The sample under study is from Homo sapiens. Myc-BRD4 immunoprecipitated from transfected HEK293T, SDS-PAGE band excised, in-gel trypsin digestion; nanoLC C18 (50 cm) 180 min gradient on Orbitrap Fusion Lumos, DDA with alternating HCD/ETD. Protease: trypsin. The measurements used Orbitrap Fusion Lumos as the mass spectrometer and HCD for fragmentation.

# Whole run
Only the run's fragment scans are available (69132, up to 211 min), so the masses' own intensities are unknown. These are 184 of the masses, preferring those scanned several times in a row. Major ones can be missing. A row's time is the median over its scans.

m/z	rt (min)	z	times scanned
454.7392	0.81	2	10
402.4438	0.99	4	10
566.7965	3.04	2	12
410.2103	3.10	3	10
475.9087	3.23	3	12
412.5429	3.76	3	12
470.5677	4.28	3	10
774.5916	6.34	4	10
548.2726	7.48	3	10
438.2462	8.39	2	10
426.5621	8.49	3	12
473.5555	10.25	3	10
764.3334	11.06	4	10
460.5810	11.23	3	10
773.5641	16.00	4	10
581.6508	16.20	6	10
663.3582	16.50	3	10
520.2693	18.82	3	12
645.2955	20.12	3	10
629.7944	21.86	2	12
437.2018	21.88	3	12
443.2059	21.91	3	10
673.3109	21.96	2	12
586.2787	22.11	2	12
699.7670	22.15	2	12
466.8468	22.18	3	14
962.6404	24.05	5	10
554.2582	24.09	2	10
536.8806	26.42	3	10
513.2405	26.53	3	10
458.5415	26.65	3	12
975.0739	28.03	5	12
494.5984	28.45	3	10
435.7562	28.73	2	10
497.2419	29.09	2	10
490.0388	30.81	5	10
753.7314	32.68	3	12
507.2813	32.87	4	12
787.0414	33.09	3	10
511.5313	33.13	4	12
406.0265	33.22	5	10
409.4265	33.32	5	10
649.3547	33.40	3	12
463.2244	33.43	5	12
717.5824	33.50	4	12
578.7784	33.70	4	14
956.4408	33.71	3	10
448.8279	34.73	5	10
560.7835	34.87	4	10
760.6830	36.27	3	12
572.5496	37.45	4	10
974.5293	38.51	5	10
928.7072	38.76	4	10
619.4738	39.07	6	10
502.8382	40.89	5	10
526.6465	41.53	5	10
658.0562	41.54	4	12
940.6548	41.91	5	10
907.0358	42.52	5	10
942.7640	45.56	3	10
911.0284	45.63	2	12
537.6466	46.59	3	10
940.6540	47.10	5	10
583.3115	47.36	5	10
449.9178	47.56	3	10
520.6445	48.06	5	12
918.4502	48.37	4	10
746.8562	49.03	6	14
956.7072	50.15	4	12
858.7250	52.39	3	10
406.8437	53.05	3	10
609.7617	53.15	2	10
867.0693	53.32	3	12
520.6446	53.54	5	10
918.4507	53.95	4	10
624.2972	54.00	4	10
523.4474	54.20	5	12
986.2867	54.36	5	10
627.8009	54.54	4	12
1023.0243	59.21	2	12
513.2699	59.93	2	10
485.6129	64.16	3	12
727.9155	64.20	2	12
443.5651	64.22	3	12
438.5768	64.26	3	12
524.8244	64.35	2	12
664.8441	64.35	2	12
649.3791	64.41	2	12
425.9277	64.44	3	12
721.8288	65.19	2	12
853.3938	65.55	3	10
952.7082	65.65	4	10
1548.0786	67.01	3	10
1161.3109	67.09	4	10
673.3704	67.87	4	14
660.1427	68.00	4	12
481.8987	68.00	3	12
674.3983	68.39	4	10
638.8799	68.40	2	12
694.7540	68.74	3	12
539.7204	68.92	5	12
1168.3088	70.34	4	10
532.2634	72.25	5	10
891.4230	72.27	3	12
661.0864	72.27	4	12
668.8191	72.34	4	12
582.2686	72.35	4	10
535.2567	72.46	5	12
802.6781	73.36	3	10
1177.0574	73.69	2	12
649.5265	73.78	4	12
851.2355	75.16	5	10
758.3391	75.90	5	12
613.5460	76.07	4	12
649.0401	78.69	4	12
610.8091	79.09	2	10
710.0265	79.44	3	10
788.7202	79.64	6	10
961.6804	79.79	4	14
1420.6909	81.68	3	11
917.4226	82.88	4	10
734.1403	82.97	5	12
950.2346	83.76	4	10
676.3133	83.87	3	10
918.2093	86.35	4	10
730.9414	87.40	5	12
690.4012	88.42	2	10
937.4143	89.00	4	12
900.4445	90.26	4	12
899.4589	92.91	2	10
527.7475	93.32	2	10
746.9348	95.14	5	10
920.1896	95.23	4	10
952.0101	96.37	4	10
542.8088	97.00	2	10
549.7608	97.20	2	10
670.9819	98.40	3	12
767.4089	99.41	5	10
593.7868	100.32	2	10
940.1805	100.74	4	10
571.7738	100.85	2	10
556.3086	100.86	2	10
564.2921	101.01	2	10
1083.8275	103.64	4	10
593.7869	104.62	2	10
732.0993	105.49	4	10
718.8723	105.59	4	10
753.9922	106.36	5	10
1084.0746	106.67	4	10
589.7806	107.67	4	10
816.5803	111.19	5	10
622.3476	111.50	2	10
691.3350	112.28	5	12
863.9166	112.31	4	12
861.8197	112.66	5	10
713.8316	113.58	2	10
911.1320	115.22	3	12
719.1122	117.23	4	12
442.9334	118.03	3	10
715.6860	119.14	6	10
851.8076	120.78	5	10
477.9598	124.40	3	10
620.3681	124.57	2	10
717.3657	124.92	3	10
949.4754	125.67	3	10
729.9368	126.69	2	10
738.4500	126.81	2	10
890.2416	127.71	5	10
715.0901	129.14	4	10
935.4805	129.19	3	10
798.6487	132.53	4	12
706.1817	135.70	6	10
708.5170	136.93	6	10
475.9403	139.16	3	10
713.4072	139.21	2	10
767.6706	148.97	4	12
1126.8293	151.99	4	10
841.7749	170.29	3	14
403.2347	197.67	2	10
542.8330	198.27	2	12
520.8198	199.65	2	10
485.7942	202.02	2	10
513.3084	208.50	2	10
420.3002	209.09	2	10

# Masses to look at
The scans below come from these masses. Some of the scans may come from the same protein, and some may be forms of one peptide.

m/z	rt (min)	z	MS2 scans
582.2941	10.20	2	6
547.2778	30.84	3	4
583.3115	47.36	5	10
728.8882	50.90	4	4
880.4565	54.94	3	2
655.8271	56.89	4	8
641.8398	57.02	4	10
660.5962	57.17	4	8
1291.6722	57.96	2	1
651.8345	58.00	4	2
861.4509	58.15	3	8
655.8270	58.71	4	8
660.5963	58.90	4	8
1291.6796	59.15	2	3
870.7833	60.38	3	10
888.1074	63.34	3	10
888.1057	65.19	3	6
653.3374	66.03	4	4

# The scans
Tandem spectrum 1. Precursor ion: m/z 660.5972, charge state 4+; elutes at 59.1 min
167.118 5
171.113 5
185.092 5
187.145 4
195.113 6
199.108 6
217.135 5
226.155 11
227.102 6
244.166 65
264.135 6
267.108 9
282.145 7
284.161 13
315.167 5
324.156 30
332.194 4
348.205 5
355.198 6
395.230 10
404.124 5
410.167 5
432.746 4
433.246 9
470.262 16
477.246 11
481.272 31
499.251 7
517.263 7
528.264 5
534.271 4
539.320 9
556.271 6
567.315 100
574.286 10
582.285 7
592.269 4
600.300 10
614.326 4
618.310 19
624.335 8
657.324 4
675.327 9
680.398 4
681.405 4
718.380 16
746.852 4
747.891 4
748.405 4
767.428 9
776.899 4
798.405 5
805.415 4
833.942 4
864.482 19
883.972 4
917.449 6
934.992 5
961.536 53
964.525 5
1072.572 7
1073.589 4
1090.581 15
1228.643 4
Best hit: no reliable match

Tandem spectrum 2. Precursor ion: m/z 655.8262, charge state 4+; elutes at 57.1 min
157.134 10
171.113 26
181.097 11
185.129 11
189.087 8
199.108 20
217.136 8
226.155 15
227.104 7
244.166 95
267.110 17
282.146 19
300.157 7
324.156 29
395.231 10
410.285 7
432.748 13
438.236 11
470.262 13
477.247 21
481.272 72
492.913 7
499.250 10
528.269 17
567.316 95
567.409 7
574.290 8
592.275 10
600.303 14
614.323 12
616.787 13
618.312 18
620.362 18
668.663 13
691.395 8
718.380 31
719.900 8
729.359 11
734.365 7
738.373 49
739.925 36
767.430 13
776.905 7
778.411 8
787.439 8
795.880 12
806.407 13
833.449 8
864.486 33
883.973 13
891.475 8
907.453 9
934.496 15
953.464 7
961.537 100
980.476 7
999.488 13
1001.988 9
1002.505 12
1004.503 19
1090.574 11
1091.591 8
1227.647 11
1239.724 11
Best hit: no peptide assigned

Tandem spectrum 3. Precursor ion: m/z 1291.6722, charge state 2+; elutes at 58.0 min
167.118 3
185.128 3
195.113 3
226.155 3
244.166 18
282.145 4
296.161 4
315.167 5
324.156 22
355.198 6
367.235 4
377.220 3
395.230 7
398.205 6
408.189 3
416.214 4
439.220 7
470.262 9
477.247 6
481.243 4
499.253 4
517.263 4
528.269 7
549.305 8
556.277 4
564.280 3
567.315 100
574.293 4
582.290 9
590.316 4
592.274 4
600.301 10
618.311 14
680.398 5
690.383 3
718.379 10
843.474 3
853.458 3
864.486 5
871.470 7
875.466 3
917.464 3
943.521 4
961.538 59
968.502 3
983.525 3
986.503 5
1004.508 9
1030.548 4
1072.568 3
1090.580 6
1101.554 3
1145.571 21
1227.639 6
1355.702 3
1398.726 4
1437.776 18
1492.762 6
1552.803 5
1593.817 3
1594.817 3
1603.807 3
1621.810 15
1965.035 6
Best hit: KADTTTPTTIDPIHEPPSLPPEPK (0.99)
Source protein: Bromodomain-containing protein 4 (BRD4, O60885)
Peaks accounted for: 567.315 y5 | 961.538 y9 | 324.156 internal EPP | 1145.571 b11 | 1437.776 y13 | 244.166 y2 | 1621.810 b15 | 618.311 b6 | 600.301 b6-H2O | 470.262 y4 | 549.305 y5-H2O | 395.230 internal PPSL | 528.269 internal PTTID | 1492.762 b14 | 477.247 internal PIHE | 1965.035 y18 | 398.205 b4-H2O | 355.198 y3-H2O | 1090.580 y10 | 1227.639 y11 | 1552.803 y14 | 680.398 y6 | 315.167 b3 | 864.486 y8 | 282.145 internal PPS | 590.316 a6 | 499.253 b5-H2O | 416.214 b4 | 517.263 b5 | 1030.548 b10 | 943.521 y9-H2O | 226.155 y2-H2O | 167.118 internal PP-CO | 1594.817 a15+i | 1355.702 b13 | 875.466 y16-NH3²⁺ | 195.113 internal PP | 1593.817 a15 | 1603.807 b15-H2O | 917.464 b9 | 1072.568 y10-H2O

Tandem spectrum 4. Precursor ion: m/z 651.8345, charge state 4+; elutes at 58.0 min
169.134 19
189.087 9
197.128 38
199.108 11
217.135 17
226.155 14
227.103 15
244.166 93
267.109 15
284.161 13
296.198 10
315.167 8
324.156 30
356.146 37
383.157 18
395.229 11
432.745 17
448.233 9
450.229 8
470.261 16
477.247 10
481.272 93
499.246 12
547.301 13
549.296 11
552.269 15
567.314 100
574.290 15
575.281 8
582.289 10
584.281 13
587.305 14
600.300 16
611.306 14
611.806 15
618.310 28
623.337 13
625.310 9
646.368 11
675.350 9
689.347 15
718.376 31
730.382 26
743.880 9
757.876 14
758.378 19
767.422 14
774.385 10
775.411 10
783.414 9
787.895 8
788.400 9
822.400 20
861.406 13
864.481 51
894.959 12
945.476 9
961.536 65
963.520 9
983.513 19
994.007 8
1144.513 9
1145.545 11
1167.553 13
Against scan 3, this peptide measures about 21.98 Da heavier. Recurring here: scan 3's b3, b6, y2, y4, y5, y8 and y9. Shifted by that mass: scan 3's b11 to 1167.553.
Best hit: KADTTTPTTIDPIHEPPSLPPEPK with a sodium ion in place of a proton (+21.982 Da); the site is not settled (0.90)
Source protein: Bromodomain-containing protein 4 (BRD4, O60885)
Peaks accounted for: 567.314 y5 | 244.166 y2 | 481.272 y9²⁺ | 961.536 y9 | 864.481 y8 | 324.156 internal EPP | 618.310 b6 | 730.382 y20³⁺ | 822.400 b15²⁺ | 758.378 b14²⁺+i | 432.745 y8²⁺ | 470.261 y4 | 600.300 b6-H2O | 227.103 internal EP | 689.347 b13²⁺ | 267.109 internal HE | 226.155 y2-H2O | 757.876 b14²⁺ | 767.422 y7 | 284.161 y5²⁺ | 1167.553 b11 | 584.281 b11²⁺ | 894.959 y16²⁺ | 499.246 b5-H2O | 199.108 internal TP | 395.229 internal PPSL | 477.247 internal PIHE | 788.400 y14²⁺+i | 945.476 y17²⁺ | 315.167 b3 | 787.895 y14²⁺ | 450.229 b9-H2O²⁺ | 994.007 y18²⁺

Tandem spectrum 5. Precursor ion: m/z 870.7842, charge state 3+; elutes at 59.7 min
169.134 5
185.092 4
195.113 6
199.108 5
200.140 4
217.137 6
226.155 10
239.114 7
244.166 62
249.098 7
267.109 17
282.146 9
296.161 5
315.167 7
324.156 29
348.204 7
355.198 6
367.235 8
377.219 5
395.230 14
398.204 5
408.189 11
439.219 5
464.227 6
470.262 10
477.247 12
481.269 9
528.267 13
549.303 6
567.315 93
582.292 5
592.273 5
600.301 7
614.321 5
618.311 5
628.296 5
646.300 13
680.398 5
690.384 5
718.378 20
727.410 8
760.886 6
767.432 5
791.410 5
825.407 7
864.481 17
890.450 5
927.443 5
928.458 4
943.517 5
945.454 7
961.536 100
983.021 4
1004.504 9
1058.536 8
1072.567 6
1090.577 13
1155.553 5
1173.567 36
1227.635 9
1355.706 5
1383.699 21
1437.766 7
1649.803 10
Best hit: KADTTT(+27.99)PTTIDPIHEPPSLPPEPK (0.40); or KADTT(+27.99)TPTTIDPIHEPPSLPPEPK (0.40); or KADT(+27.99)TTPTTIDPIHEPPSLPPEPK (0.05)
Source protein: Bromodomain-containing protein 4 (BRD4, O60885)
Fragments explained for the leading candidate: 961.536 y9 | 567.315 y5 | 244.166 y2 | 1173.567 b11 | 324.156 internal EPP | 1383.699 b13 | 267.109 internal HE | 864.481 y8 | 395.230 internal PPSL | 528.267 internal PTTID | 1090.577 y10 | 646.300 b6 | 477.247 internal PIHE | 226.155 y2-H2O | 470.262 y4 | 1649.803 b15 | 282.146 internal PPS | 1227.635 y11 | 481.269 y9²⁺ | 1058.536 b10 | 945.454 b9 | 239.114 internal HE-CO | 825.407 b15²⁺ | 348.204 internal PIH | 249.098 internal HE-H2O | 315.167 b3 | 1437.766 y13 | 195.113 internal PP | 355.198 y3-H2O | 464.227 b9-H2O²⁺ | 549.303 y5-H2O | 1072.567 y10-H2O | 760.886 b14²⁺ | 927.443 b9-H2O | 398.204 b4-H2O | 767.432 y7 | 680.398 y6 | 943.517 y9-H2O | 1355.706 a13 | 618.311 a6 | 1155.553 b11-H2O | 199.108 internal PT | 628.296 b6-H2O | 614.321 y11²⁺ | 185.092 internal PS | 200.140 b2 | 983.021 y18²⁺

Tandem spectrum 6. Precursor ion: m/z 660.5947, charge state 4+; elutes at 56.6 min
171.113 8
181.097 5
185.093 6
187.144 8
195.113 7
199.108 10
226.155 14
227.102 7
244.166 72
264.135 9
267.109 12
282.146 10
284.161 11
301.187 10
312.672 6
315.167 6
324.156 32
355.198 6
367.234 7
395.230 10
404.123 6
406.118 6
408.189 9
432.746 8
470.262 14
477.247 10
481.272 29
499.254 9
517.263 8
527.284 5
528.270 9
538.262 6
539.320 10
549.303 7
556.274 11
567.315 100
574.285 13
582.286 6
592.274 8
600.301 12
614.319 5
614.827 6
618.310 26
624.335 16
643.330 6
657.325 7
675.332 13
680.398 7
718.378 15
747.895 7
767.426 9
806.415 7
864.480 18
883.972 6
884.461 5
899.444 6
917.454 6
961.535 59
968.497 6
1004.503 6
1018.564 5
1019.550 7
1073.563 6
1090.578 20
Best hit: KADTTTPTTIDPIH(+57.02)EPPSLPPEPK (0.30); or KADTTTPTTID(+57.02)PIHEPPSLPPEPK (0.30)
Source protein: Bromodomain-containing protein 4 (BRD4, O60885), if the peptide is right
Fragments explained for the leading candidate: 567.315 y5 | 244.166 y2 | 961.535 y9 | 324.156 internal EPP | 481.272 y9²⁺ | 618.310 b6 | 1090.578 y10 | 864.480 y8 | 226.155 y2-H2O | 470.262 y4 | 600.301 b6-H2O | 284.161 y5²⁺ | 395.230 internal PPSL | 282.146 internal PPS | 199.108 internal TP | 767.426 y7 | 264.135 internal PPS-H2O | 528.270 internal PTTID | 499.254 b5-H2O | 432.746 y8²⁺ | 171.113 internal TP-CO | 517.263 b5 | 195.113 internal PP | 747.895 y13²⁺ | 227.102 internal EP | 549.303 y5-H2O | 680.398 y6 | 917.454 b9 | 315.167 b3 | 185.093 internal PS | 355.198 y3-H2O | 899.444 b9-H2O | 181.097 internal TP-H2O

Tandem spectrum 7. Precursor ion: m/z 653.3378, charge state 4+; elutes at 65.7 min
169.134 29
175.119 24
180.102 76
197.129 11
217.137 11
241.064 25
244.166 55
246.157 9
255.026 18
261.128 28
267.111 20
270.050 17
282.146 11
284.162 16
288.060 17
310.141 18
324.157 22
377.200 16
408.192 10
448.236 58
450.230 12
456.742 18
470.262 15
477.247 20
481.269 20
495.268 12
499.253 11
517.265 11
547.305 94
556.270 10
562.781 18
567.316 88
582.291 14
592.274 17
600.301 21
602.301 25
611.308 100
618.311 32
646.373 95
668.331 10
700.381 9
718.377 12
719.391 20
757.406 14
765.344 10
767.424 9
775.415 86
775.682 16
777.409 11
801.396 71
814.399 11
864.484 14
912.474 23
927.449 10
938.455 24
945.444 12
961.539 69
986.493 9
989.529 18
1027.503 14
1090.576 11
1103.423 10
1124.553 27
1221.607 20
Best hit: KADTTTPT(+27.99)TIDPIHEPPSLPPEPK (0.20); or KADTTTPTT(+27.99)IDPIHEPPSLPPEPK (0.20)
Source protein: Bromodomain-containing protein 4 (BRD4, O60885), if the peptide is right
Fragments explained for the leading candidate: 567.316 y5 | 961.539 y9 | 244.166 y2 | 618.311 b6 | 324.157 internal EPP | 600.301 b6-H2O | 481.269 y9²⁺ | 477.247 internal PIHE | 719.391 y13²⁺ | 284.162 y5²⁺ | 470.262 y4 | 864.484 y8 | 945.444 b9 | 499.253 b5-H2O | 282.146 internal PPS | 1090.576 y10 | 517.265 b5 | 927.449 b9-H2O | 767.424 y7

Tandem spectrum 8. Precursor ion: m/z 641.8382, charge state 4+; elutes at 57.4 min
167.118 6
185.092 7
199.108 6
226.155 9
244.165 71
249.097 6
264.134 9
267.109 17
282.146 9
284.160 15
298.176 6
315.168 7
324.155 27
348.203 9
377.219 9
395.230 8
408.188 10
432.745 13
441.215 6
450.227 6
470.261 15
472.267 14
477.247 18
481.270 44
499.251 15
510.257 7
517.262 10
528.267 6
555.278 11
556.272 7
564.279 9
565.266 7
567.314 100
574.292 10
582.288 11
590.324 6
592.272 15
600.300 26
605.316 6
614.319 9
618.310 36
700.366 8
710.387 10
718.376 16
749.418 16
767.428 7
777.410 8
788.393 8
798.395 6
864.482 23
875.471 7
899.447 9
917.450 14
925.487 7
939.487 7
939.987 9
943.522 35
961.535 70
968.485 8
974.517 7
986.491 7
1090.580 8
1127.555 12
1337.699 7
Best hit: KADTTTPT(-18.01)TIDPIHEPPSLPPEPK (0.45); or KADTTTPTT(-18.01)IDPIHEPPSLPPEPK (0.25); or KADTTTPTTID(-18.01)PIHEPPSLPPEPK (0.15)
Source protein: Bromodomain-containing protein 4 (BRD4, O60885)
Fragments explained for the leading candidate: 567.314 y5 | 244.165 y2 | 961.535 y9 | 481.270 y9²⁺ | 618.310 b6 | 943.522 y9-H2O | 324.155 internal EPP | 600.300 b6-H2O | 864.482 y8 | 477.247 internal PIHE | 267.109 internal HE | 749.418 y7-H2O | 499.251 b5-H2O | 470.261 y4 | 284.160 y5²⁺ | 472.267 y9-H2O²⁺ | 432.745 y8²⁺ | 1127.555 b11 | 555.278 b11-H2O²⁺ | 517.262 b5 | 710.387 y13-H2O²⁺ | 226.155 y2-H2O | 348.203 internal PIH | 564.279 b11²⁺ | 899.447 b9 | 282.146 internal TPT(-18.01) | 614.319 y11²⁺ | 264.134 internal TPT(-18.01)-H2O | 395.230 internal PT(-18.01)TI | 1090.580 y10 | 925.487 y17²⁺ | 185.092 internal T(-18.01)T | 315.168 b3 | 510.257 internal PT(-18.01)TID | 767.428 y7 | 1337.699 b13 | 605.316 y11-H2O²⁺ | 249.097 internal HE-H2O | 798.395 b8 | 199.108 internal TP | 298.176 internal T(-18.01)TI | 450.227 b9²⁺

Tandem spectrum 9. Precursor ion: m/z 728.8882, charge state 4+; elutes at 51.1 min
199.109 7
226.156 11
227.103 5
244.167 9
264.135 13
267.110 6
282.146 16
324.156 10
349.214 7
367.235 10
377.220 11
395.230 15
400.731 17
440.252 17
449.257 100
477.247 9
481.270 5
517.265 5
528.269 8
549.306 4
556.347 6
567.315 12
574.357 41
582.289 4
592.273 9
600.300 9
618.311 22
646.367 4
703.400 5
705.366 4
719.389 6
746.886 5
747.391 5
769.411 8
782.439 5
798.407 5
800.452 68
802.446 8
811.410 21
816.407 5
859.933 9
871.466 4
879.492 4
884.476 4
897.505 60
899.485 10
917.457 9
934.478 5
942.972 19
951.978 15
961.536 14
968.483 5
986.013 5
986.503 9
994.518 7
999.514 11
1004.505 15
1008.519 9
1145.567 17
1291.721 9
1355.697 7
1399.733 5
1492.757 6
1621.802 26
Compared with scan 3, this peptide measures about 330.19 Da heavier. Shared peaks include scan 3's b5, b6, b9, b11, b13, b14 and b15. Shifted by that mass: that scan's y2 to 574.357 (y5 here), y4 to 800.452 (y7 here), y5 to 897.505 (y8 here), y9 to 1291.721 (y12 here).
Best hit: KADTTTPTTIDPIHEPPSLPPEPKTTK (0.99)
Source protein: Bromodomain-containing protein 4 (BRD4, O60885)
Peaks accounted for: 449.257 y8²⁺ | 800.452 y7 | 897.505 y8 | 574.357 y5 | 1621.802 b15 | 618.311 b6 | 811.410 b15²⁺ | 942.972 b18-H2O²⁺ | 1145.567 b11 | 400.731 y7²⁺ | 440.252 y8-H2O²⁺ | 282.146 internal PPS | 951.978 b18²⁺ | 395.230 internal PPSL | 264.135 internal PPS-H2O | 999.514 b19-H2O²⁺ | 226.156 internal PK | 324.156 internal EPP | 1008.519 b19²⁺ | 859.933 b16²⁺ | 600.300 b6-H2O | 917.457 b9 | 477.247 internal PIHE | 1291.721 y12 | 528.269 internal PTTID | 199.109 internal TP | 1355.697 b13 | 349.214 y3 | 1492.757 b14 | 267.110 internal HE | 556.347 y5-H2O | 703.400 y6 | 782.439 y7-H2O | 227.103 internal EP | 747.391 b14²⁺+i | 798.407 b8-H2O | 517.265 b5 | 816.407 b8 | 746.886 b14²⁺ | 646.367 y12²⁺ | 549.306 y10²⁺ | 884.476 y16²⁺ | 879.492 y8-H2O

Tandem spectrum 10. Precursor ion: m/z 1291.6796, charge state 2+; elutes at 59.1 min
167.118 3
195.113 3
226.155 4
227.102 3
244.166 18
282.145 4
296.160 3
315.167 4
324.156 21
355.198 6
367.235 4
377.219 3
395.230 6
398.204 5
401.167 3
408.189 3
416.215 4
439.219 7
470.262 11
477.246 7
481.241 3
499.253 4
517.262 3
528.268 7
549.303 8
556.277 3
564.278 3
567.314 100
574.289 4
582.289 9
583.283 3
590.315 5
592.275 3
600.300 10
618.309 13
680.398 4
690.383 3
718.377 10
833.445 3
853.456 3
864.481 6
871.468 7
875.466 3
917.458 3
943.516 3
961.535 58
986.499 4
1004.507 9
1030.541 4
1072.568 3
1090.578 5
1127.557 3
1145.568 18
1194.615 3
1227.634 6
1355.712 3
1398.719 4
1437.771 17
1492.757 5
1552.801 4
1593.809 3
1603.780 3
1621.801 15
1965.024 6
The same precursor as scan 3. Recurring here: that scan's y6, y8, y9, y10, y11, y13, y14 and y18.
Best hit: KADTTTPTTIDPIHEPPSLPPEPK (0.99)
Source protein: Bromodomain-containing protein 4 (BRD4, O60885)
Peaks accounted for: 567.314 y5 | 961.535 y9 | 324.156 internal EPP | 1145.568 b11 | 244.166 y2 | 1437.771 y13 | 1621.801 b15 | 618.309 b6 | 470.262 y4 | 600.300 b6-H2O | 549.303 y5-H2O | 528.268 internal PTTID | 477.246 internal PIHE | 395.230 internal PPSL | 864.481 y8 | 1965.024 y18 | 1227.634 y11 | 355.198 y3-H2O | 1090.578 y10 | 398.204 b4-H2O | 1492.757 b14 | 590.315 a6 | 1552.801 y14 | 680.398 y6 | 416.215 b4 | 226.155 y2-H2O | 499.253 b5-H2O | 282.145 internal PPS | 1030.541 b10 | 315.167 b3 | 517.262 b5 | 1127.557 b11-H2O | 943.516 y9-H2O | 1593.809 a15 | 195.113 internal PP | 917.458 b9 | 227.102 internal EP | 1355.712 b13 | 833.445 y15²⁺ | 167.118 internal PP-CO | 1072.568 y10-H2O

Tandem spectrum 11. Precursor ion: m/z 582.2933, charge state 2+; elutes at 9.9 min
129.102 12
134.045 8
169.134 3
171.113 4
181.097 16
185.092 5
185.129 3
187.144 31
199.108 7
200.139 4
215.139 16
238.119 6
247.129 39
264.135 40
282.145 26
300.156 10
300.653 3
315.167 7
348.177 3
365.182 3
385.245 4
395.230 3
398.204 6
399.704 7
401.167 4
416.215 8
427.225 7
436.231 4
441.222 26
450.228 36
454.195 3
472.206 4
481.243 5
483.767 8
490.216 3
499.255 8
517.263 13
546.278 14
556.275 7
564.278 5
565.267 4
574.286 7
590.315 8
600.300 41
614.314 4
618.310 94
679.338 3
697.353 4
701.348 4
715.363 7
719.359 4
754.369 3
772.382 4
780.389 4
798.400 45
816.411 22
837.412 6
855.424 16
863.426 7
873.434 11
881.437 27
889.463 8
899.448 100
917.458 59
Compared with scan 3, the neutral mass is about 1418.76 Da lighter. Recurring here: scan 3's b3, b4, b5, b6 and b9. Moved by the same mass: that scan's y14 to 134.045 (y1 here), y18 to 546.278 (y5 here).
Best hit: KADTTTPTTID (0.99)
Source protein: Bromodomain-containing protein 4 (BRD4, O60885)
Peaks accounted for: 899.448 b9-H2O | 618.310 b6 | 917.458 b9 | 798.400 b8-H2O | 600.300 b6-H2O | 247.129 y2 | 450.228 b9-H2O²⁺ | 187.144 internal TI-CO | 282.145 internal TTP-H2O | 816.411 b8 | 181.097 internal TP-H2O | 215.139 internal TI | 546.278 y5 | 517.263 b5 | 300.156 internal TTP | 889.463 a9 | 499.255 b5-H2O | 590.315 a6 | 134.045 y1 | 416.215 b4 | 315.167 b3 | 715.363 b7 | 399.704 b8-H2O²⁺ | 199.108 internal TP | 398.204 b4-H2O | 697.353 b7-H2O | 171.113 internal TP-CO | 200.139 b2 | 300.653 b6-H2O²⁺ | 348.177 y3

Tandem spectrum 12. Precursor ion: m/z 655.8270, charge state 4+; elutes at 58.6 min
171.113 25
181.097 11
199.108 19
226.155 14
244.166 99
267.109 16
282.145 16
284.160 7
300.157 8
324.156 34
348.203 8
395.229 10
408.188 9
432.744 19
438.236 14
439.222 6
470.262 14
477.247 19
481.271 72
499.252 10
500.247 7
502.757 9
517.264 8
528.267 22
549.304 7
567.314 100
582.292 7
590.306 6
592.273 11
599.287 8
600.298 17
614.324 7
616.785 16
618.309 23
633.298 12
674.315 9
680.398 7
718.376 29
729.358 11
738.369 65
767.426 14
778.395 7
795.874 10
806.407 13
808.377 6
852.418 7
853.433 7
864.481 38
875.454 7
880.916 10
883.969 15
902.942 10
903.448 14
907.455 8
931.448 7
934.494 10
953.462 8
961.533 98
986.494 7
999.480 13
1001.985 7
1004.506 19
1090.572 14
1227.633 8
Best hit: not identified

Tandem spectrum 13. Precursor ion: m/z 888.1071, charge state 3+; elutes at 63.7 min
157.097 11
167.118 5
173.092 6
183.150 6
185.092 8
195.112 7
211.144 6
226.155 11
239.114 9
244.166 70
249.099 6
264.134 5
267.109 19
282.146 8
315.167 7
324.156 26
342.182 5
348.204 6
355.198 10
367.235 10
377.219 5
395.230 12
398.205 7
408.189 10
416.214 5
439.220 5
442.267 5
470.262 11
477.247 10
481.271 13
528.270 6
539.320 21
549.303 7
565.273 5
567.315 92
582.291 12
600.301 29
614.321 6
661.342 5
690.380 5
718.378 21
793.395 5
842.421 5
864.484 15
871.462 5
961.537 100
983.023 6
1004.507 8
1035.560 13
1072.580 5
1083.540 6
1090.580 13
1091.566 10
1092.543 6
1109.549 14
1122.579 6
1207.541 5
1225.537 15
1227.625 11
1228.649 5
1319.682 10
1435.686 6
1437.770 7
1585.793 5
Against scan 10, this peptide measures about 79.95 Da heavier. Shared peaks include scan 10's b4, y2, y4, y5, y8, y9, y10 and y13. Shifted by that mass: that scan's b11 to 1225.537, b13 to 1435.686.
Best hit: KADTTT(+79.97)PTTIDPIHEPPSLPPEPK (0.60); or KADTT(+79.97)TPTTIDPIHEPPSLPPEPK (0.25)
Source protein: Bromodomain-containing protein 4 (BRD4, O60885)
Fragments explained for the leading candidate: 961.537 y9 | 567.315 y5 | 244.166 y2 | 600.301 b6-H3PO4 | 324.156 internal EPP | 267.109 internal HE | 1225.537 b11 | 864.484 y8 | 481.271 y9²⁺ | 1090.580 y10 | 395.230 internal PPSL | 226.155 y2-H2O | 470.262 y4 | 157.097 internal PS-CO | 477.247 internal PIHE | 355.198 y3-H2O | 239.114 internal HE-CO | 282.146 internal PPS | 185.092 internal PS | 549.303 y5-H2O | 398.205 b4-H2O | 1437.770 y13 | 195.112 internal PP | 315.167 b3 | 528.270 internal PTTID | 211.144 internal PI | 249.099 internal HE-H2O | 1435.686 b13 | 348.204 internal PIH | 614.321 y11²⁺ | 983.023 y18²⁺ | 183.150 internal PI-CO | 264.134 internal PPS-H2O | 167.118 internal PP-CO | 416.214 b4

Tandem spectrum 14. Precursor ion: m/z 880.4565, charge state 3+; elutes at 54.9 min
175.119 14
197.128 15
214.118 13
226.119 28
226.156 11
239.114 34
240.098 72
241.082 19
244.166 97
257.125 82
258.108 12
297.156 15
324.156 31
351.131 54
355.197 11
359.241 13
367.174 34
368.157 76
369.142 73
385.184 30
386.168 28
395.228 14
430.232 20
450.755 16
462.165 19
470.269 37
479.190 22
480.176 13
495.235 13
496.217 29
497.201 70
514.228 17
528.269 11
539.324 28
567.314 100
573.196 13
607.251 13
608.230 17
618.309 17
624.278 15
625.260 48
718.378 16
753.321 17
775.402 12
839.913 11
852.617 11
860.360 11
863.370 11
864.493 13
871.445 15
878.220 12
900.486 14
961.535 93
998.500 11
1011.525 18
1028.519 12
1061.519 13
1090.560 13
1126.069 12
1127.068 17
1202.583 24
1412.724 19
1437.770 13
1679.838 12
Best hit: KADTTTPTTID(+57.02)PIHEPPSLPPEPK (0.35)
Source protein: Bromodomain-containing protein 4 (BRD4, O60885), if the peptide is right
Peaks accounted for: 567.314 y5 | 244.166 y2 | 961.535 y9 | 470.269 y4 | 324.156 internal EPP | 1202.583 b11 | 1412.724 b13 | 1011.525 y18²⁺ | 618.309 b6 | 297.156 b3-H2O | 395.228 internal PPSL | 864.493 y8 | 1437.770 y13 | 1090.560 y10 | 775.402 b14²⁺ | 1028.519 b19-NH3²⁺ | 226.156 y2-H2O | 839.913 b15²⁺ | 355.197 y3-H2O

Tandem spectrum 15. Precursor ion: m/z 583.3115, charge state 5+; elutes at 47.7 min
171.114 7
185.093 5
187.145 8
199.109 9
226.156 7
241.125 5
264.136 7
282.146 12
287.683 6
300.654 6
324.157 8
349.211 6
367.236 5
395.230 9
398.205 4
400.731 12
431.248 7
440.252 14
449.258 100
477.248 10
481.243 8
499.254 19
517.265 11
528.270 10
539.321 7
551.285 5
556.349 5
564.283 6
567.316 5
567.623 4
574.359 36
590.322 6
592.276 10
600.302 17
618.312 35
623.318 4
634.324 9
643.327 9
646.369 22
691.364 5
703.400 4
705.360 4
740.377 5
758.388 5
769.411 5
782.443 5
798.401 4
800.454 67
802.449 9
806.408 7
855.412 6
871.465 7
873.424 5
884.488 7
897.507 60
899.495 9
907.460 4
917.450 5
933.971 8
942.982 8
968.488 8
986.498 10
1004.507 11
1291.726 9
The same neutral mass as scan 9, in a different charge state, but 3 min earlier. The peaks in common include that scan's y6, y7, y7²⁺, y8, y8²⁺, y12, y12²⁺ and y16²⁺.
Best hit: KADTTTPTTIDPIHEPPSLPPEPKTTK (0.90)
Source protein: Bromodomain-containing protein 4 (BRD4, O60885)
Peaks accounted for: 449.258 y8²⁺ | 800.454 y7 | 897.507 y8 | 574.359 y5 | 618.312 b6 | 646.369 y12²⁺ | 499.254 b5-H2O | 600.302 b6-H2O | 440.252 y8-H2O²⁺ | 282.146 internal PPS | 400.731 y7²⁺ | 517.265 b5 | 477.248 internal PIHE | 528.270 internal PTTID | 1291.726 y12 | 199.109 internal TP | 395.230 internal PPSL | 324.157 internal EPP | 942.982 b18-H2O²⁺ | 264.136 internal PPS-H2O | 431.248 y12³⁺ | 226.156 internal PK | 171.114 internal TP-CO | 884.488 y16²⁺ | 287.683 y5²⁺ | 564.283 b11-H2O²⁺ | 300.654 b6-H2O²⁺ | 349.211 y3 | 185.093 internal PS | 556.349 y5-H2O | 782.443 y7-H2O | 703.400 y6 | 398.205 b4-H2O | 798.401 b8-H2O

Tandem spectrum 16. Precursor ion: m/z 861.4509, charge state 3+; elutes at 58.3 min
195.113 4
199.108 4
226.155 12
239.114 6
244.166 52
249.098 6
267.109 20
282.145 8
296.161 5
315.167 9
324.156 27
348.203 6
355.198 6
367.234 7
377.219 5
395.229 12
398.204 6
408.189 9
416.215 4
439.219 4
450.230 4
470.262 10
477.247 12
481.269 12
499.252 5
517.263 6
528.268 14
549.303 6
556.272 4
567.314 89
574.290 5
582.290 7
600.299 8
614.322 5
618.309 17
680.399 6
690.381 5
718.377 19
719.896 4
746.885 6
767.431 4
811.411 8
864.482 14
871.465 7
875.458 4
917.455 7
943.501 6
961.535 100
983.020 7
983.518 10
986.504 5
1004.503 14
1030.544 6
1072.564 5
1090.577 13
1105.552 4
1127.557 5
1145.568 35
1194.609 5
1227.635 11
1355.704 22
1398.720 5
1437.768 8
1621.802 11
Same neutral mass as scan 3, in a different charge state and at about the same time. Shared peaks include scan 3's y4, y5, y6, y8, y9, y10, y11 and y13.
Best hit: KADTTTPTTIDPIHEPPSLPPEPK (0.99)
Source protein: Bromodomain-containing protein 4 (BRD4, O60885)
Peaks accounted for: 961.535 y9 | 567.314 y5 | 244.166 y2 | 1145.568 b11 | 324.156 internal EPP | 1355.704 b13 | 267.109 internal HE | 618.309 b6 | 864.482 y8 | 528.268 internal PTTID | 1090.577 y10 | 395.229 internal PPSL | 226.155 y2-H2O | 477.247 internal PIHE | 481.269 y9²⁺ | 1227.635 y11 | 1621.802 b15 | 983.518 y18²⁺+i | 470.262 y4 | 315.167 b3 | 282.145 internal PPS | 1437.768 y13 | 811.411 b15²⁺ | 600.299 b6-H2O | 983.020 y18²⁺ | 917.455 b9 | 746.885 b14²⁺ | 348.203 internal PIH | 1030.544 b10 | 249.098 internal HE-H2O | 517.263 b5 | 549.303 y5-H2O | 680.399 y6 | 355.198 y3-H2O | 398.204 b4-H2O | 239.114 internal HE-CO | 1072.564 y10-H2O | 1127.557 b11-H2O | 499.252 b5-H2O | 614.322 y11²⁺ | 875.458 y16-NH3²⁺ | 767.431 y7 | 195.113 internal PP | 416.215 b4 | 450.230 b9-H2O²⁺ | 199.108 internal TP

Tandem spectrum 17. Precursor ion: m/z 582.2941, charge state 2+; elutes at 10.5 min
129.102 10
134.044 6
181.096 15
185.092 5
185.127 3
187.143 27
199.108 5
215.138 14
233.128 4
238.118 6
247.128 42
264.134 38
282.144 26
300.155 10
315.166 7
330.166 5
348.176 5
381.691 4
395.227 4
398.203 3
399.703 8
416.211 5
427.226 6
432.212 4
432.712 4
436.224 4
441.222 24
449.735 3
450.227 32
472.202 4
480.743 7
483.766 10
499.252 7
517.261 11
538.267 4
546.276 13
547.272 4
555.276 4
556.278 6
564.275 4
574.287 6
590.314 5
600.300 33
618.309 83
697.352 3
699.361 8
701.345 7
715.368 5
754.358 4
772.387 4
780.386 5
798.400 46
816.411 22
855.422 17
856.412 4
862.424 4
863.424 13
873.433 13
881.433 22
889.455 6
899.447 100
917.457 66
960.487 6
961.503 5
Same precursor as scan 11. The peaks in common include that scan's b6, b7, b8, b9, y1, y2, y3 and y5.
Best hit: KADTTTPTTID (0.99)
Source protein: Bromodomain-containing protein 4 (BRD4, O60885)
Peaks accounted for: 899.447 b9-H2O | 618.309 b6 | 917.457 b9 | 798.400 b8-H2O | 247.128 y2 | 600.300 b6-H2O | 450.227 b9-H2O²⁺ | 187.143 internal TI-CO | 282.144 internal TTP-H2O | 816.411 b8 | 181.096 internal TP-H2O | 215.138 internal TI | 546.276 y5 | 517.261 b5 | 300.155 internal TTP | 399.703 b8-H2O²⁺ | 499.252 b5-H2O | 315.166 b3 | 134.044 y1 | 416.211 b4 | 199.108 internal TP | 590.314 a6 | 715.368 b7 | 348.176 y3 | 330.166 y3-H2O | 398.203 b4-H2O | 697.352 b7-H2O

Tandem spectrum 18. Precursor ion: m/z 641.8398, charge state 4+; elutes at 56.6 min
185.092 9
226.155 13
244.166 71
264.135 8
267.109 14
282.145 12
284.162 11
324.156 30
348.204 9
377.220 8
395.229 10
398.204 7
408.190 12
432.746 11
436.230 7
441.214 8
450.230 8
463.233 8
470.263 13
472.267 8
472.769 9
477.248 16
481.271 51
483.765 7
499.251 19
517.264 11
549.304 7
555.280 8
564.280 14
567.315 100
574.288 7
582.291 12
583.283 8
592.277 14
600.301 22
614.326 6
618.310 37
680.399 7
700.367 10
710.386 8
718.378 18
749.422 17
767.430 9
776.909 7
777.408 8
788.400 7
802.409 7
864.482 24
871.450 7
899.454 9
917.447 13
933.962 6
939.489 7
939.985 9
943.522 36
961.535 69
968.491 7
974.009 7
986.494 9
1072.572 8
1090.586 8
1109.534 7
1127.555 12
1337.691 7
Best hit: KADTTTPTT(-18.01)IDPIHEPPSLPPEPK (0.30); or KADTTTPT(-18.01)TIDPIHEPPSLPPEPK (0.30); or KADTTTPTTID(-18.01)PIHEPPSLPPEPK (0.15); or KADTTT(-18.01)PTTIDPIHEPPSLPPEPK (0.10)
Source protein: Bromodomain-containing protein 4 (BRD4, O60885), if the peptide is right
Fragments explained for the leading candidate: 567.315 y5 | 244.166 y2 | 961.535 y9 | 481.271 y9²⁺ | 618.310 b6 | 943.522 y9-H2O | 324.156 internal EPP | 864.482 y8 | 600.301 b6-H2O | 499.251 b5-H2O | 749.422 y7-H2O | 477.248 internal PIHE | 267.109 internal HE | 564.280 b11²⁺ | 470.263 y4 | 226.155 y2-H2O | 282.145 internal PTT(-18.01) | 1127.555 b11 | 517.264 b5 | 432.746 y8²⁺ | 284.162 y5²⁺ | 395.229 internal PTT(-18.01)I | 767.430 y7 | 472.769 y9-H2O²⁺+i | 899.454 b9 | 185.092 internal TT(-18.01) | 348.204 internal PIH | 472.267 y9-H2O²⁺ | 264.135 internal PTT(-18.01)-H2O | 1090.586 y10 | 450.230 b9²⁺ | 777.408 y14²⁺+i | 710.386 y13-H2O²⁺ | 555.280 b11-H2O²⁺ | 463.233 internal DPIH | 1072.572 y10-H2O | 549.304 y5-H2O | 871.450 a9 | 776.909 y14²⁺ | 398.204 b4-H2O | 1109.534 b11-H2O | 974.009 y18²⁺ | 1337.691 b13 | 680.399 y6 | 802.409 b15²⁺ | 614.326 y11²⁺ | 933.962 b18-H2O²⁺

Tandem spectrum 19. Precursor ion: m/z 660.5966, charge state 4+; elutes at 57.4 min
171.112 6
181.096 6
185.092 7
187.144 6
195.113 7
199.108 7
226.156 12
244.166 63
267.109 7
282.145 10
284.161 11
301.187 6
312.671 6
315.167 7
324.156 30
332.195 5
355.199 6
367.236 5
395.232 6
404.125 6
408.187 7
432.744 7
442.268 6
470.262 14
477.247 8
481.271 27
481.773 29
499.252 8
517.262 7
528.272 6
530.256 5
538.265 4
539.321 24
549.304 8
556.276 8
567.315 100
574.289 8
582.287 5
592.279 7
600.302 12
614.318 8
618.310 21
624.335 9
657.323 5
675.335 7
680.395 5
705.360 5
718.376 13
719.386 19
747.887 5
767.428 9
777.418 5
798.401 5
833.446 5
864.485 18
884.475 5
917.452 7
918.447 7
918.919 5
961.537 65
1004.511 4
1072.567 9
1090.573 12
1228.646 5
Against scan 10, the neutral mass is about 57.01 Da heavier. Recurring here: that scan's b9, y2, y4, y5, y6, y8, y9 and y10.
Best hit: KADTTTPTTID(+57.02)PIHEPPSLPPEPK (0.65)
Source protein: Bromodomain-containing protein 4 (BRD4, O60885), if the peptide is right
Peaks accounted for: 567.315 y5 | 961.537 y9 | 244.166 y2 | 324.156 internal EPP | 481.773 y9²⁺+i | 481.271 y9²⁺ | 618.310 b6 | 719.386 y13²⁺ | 864.485 y8 | 470.262 y4 | 226.156 y2-H2O | 600.302 b6-H2O | 1090.573 y10 | 284.161 y5²⁺ | 282.145 internal PPS | 1072.567 y10-H2O | 767.428 y7 | 614.318 y11²⁺ | 499.252 b5-H2O | 477.247 internal PIHE | 549.304 y5-H2O | 185.092 internal PS | 517.262 b5 | 315.167 b3 | 199.108 internal TP | 267.109 internal HE | 432.744 y8²⁺ | 917.452 b9 | 195.113 internal PP | 355.199 y3-H2O | 181.096 internal TP-H2O | 395.232 internal PPSL | 171.112 internal TP-CO | 680.395 y6 | 798.401 b8-H2O

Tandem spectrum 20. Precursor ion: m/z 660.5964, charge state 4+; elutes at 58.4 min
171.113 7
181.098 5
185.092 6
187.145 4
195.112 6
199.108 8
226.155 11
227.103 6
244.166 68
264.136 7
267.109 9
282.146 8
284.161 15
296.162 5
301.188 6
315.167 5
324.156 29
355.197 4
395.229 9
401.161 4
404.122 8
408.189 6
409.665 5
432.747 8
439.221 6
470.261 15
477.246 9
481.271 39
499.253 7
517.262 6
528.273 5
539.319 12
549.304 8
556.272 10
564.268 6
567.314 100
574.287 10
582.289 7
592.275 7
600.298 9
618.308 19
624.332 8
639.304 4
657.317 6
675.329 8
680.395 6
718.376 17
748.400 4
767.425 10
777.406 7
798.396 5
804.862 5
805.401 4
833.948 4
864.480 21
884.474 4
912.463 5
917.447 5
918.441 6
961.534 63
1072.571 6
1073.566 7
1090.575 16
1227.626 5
Best hit: unknown

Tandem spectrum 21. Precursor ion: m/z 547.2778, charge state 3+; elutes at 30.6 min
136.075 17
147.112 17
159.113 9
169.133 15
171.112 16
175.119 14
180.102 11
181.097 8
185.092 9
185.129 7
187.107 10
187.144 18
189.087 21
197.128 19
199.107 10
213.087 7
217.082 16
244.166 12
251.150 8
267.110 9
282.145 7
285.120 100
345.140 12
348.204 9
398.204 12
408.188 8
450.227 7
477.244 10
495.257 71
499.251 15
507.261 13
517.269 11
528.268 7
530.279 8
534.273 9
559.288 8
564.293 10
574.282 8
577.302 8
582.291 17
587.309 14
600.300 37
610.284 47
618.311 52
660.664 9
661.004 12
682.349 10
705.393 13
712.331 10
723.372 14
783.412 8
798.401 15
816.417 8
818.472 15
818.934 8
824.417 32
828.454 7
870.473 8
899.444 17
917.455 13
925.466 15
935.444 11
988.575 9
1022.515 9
Relative to scan 17, the neutral mass is about 476.24 Da heavier. Recurring here: scan 17's b5, b6, b8 and b9. Shifted by that mass: scan 17's y1 to 610.284 (y5 here), y2 to 723.372 (y6 here), y3 to 824.417 (y7 here), y5 to 1022.515 (y9 here).
Best hit: KADTTTPTTIDPIHE (0.99)
Source protein: Bromodomain-containing protein 4 (BRD4, O60885)
Peaks accounted for: 285.120 y2 | 495.257 y4 | 618.311 b6 | 610.284 y5 | 600.300 b6-H2O | 824.417 y7 | 189.087 internal DT-CO | 899.444 b9-H2O | 217.082 internal DT | 171.112 internal TP-CO | 798.401 b8-H2O | 499.251 b5-H2O | 925.466 y8 | 723.372 y6 | 917.455 b9 | 507.261 b10-NH3²⁺ | 398.204 y3 | 517.269 b5 | 199.107 internal TP | 477.244 y4-H2O | 267.110 y2-H2O | 185.092 internal DP-CO | 348.204 internal PIH | 1022.515 y9 | 251.150 internal IH | 181.097 internal TP-H2O | 816.417 b8 | 528.268 internal PTTID | 213.087 internal DP | 450.227 b9-H2O²⁺

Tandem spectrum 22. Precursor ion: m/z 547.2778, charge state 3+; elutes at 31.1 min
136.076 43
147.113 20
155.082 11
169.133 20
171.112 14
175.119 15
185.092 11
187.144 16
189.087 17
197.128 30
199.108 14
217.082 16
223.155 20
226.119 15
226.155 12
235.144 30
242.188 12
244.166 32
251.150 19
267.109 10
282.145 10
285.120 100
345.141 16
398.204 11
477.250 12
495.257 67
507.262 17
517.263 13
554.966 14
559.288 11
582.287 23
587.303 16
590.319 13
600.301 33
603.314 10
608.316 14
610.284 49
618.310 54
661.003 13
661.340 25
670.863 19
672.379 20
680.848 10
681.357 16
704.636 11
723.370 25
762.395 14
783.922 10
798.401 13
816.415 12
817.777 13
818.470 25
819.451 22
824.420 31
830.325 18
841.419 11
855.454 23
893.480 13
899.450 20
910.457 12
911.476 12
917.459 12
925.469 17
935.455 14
The same precursor as scan 21. Recurring here: scan 21's b9, y2, y3, y4, y5, y6, y7 and y8.
Best hit: KADTTTPTTIDPIHE (0.99)
Source protein: Bromodomain-containing protein 4 (BRD4, O60885)
Peaks accounted for: 285.120 y2 | 495.257 y4 | 618.310 b6 | 610.284 y5 | 600.301 b6-H2O | 824.420 y7 | 723.370 y6 | 899.450 b9-H2O | 507.262 b10-NH3²⁺ | 925.469 y8 | 517.263 b5 | 798.401 b8-H2O | 590.319 a6 | 917.459 b9 | 477.250 y4-H2O | 816.415 b8 | 398.204 y3 | 267.109 y2-H2O

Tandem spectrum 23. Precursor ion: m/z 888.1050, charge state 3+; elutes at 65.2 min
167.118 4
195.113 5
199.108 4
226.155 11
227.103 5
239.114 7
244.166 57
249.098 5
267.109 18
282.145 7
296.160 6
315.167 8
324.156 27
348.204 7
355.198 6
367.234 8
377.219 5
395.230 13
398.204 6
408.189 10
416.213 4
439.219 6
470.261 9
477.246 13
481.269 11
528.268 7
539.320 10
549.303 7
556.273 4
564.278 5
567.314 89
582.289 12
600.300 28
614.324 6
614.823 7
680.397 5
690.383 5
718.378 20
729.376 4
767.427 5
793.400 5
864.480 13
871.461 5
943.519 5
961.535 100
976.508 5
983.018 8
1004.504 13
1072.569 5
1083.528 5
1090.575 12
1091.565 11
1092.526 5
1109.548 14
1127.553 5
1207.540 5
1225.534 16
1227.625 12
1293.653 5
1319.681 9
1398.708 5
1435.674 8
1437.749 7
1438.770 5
Compared with scan 10, the neutral mass is about 79.95 Da heavier. Recurring here: that scan's y2, y4, y5, y6, y8, y9, y10 and y11. Moved by the same mass: that scan's b11 to 1225.534, b13 to 1435.674.
Best hit: KADTTT(+79.97)PTTIDPIHEPPSLPPEPK (0.65); or KADTT(+79.97)TPTTIDPIHEPPSLPPEPK (0.25)
Source protein: Bromodomain-containing protein 4 (BRD4, O60885)
Fragments explained for the leading candidate: 961.535 y9 | 567.314 y5 | 244.166 y2 | 600.300 b6-H3PO4 | 324.156 internal EPP | 267.109 internal HE | 1225.534 b11 | 395.230 internal PPSL | 864.480 y8 | 477.246 internal PIHE | 1090.575 y10 | 1227.625 y11 | 481.269 y9²⁺ | 226.155 y2-H2O | 470.261 y4 | 1435.674 b13 | 983.018 y18²⁺ | 315.167 b3 | 528.268 internal PTTID | 282.145 internal PPS | 549.303 y5-H2O | 348.204 internal PIH | 239.114 internal HE-CO | 614.823 y11²⁺+i | 398.204 b4-H2O | 355.198 y3-H2O | 614.324 y11²⁺ | 249.098 internal HE-H2O | 1127.553 b11-H3PO4 | 1072.569 y10-H2O | 943.519 y9-H2O | 680.397 y6 | 227.103 internal EP | 564.278 b11-H3PO4²⁺ | 767.427 y7 | 195.113 internal PP | 416.213 b4 | 199.108 internal PT | 167.118 internal PP-CO

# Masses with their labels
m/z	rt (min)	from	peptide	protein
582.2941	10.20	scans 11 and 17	KADTTTPTTID	BRD4
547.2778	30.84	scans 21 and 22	KADTTTPTTIDPIHE	BRD4
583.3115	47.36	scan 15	KADTTTPTTIDPIHEPPSLPPEPKTTK	BRD4
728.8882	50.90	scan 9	KADTTTPTTIDPIHEPPSLPPEPKTTK	BRD4
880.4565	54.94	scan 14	KADTTTPTTID(+57.02)PIHEPPSLPPEPK (only a guess)	BRD4, if the peptide is right
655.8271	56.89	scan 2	unknown	-
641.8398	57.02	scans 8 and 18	KADTTTPT(-18.01)TIDPIHEPPSLPPEPK (site uncertain)	BRD4
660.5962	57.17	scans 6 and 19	KADTTTPTTID(+57.02)PIHEPPSLPPEPK (uncertain)	BRD4, if the peptide is right
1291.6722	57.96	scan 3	KADTTTPTTIDPIHEPPSLPPEPK	BRD4
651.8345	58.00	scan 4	KADTTTPTTIDPIHEPPSLPPEPK with a sodium ion in place of a proton (+21.982 Da) (unlocalised)	BRD4
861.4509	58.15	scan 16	KADTTTPTTIDPIHEPPSLPPEPK	BRD4
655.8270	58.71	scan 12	unknown	-
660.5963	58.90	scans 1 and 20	unknown	-
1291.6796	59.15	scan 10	KADTTTPTTIDPIHEPPSLPPEPK	BRD4
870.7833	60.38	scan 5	KADTTT(+27.99)PTTIDPIHEPPSLPPEPK (site uncertain)	BRD4
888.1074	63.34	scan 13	KADTTT(+79.97)PTTIDPIHEPPSLPPEPK (site uncertain)	BRD4
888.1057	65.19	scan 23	KADTTT(+79.97)PTTIDPIHEPPSLPPEPK (site uncertain)	BRD4
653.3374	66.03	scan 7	KADTTTPT(+27.99)TIDPIHEPPSLPPEPK (only a guess)	BRD4, if the peptide is right

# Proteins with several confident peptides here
- Scans 3, 4, 5, 8, 9, 10, 11, 13, 15, 16, 17, 21, 22 and 23: 4 peptides of Bromodomain-containing protein 4 (BRD4, O60885). These scans cover residues 291-317 of its 1362 residues. Scans 6, 7, 14, 18 and 19 may belong here too.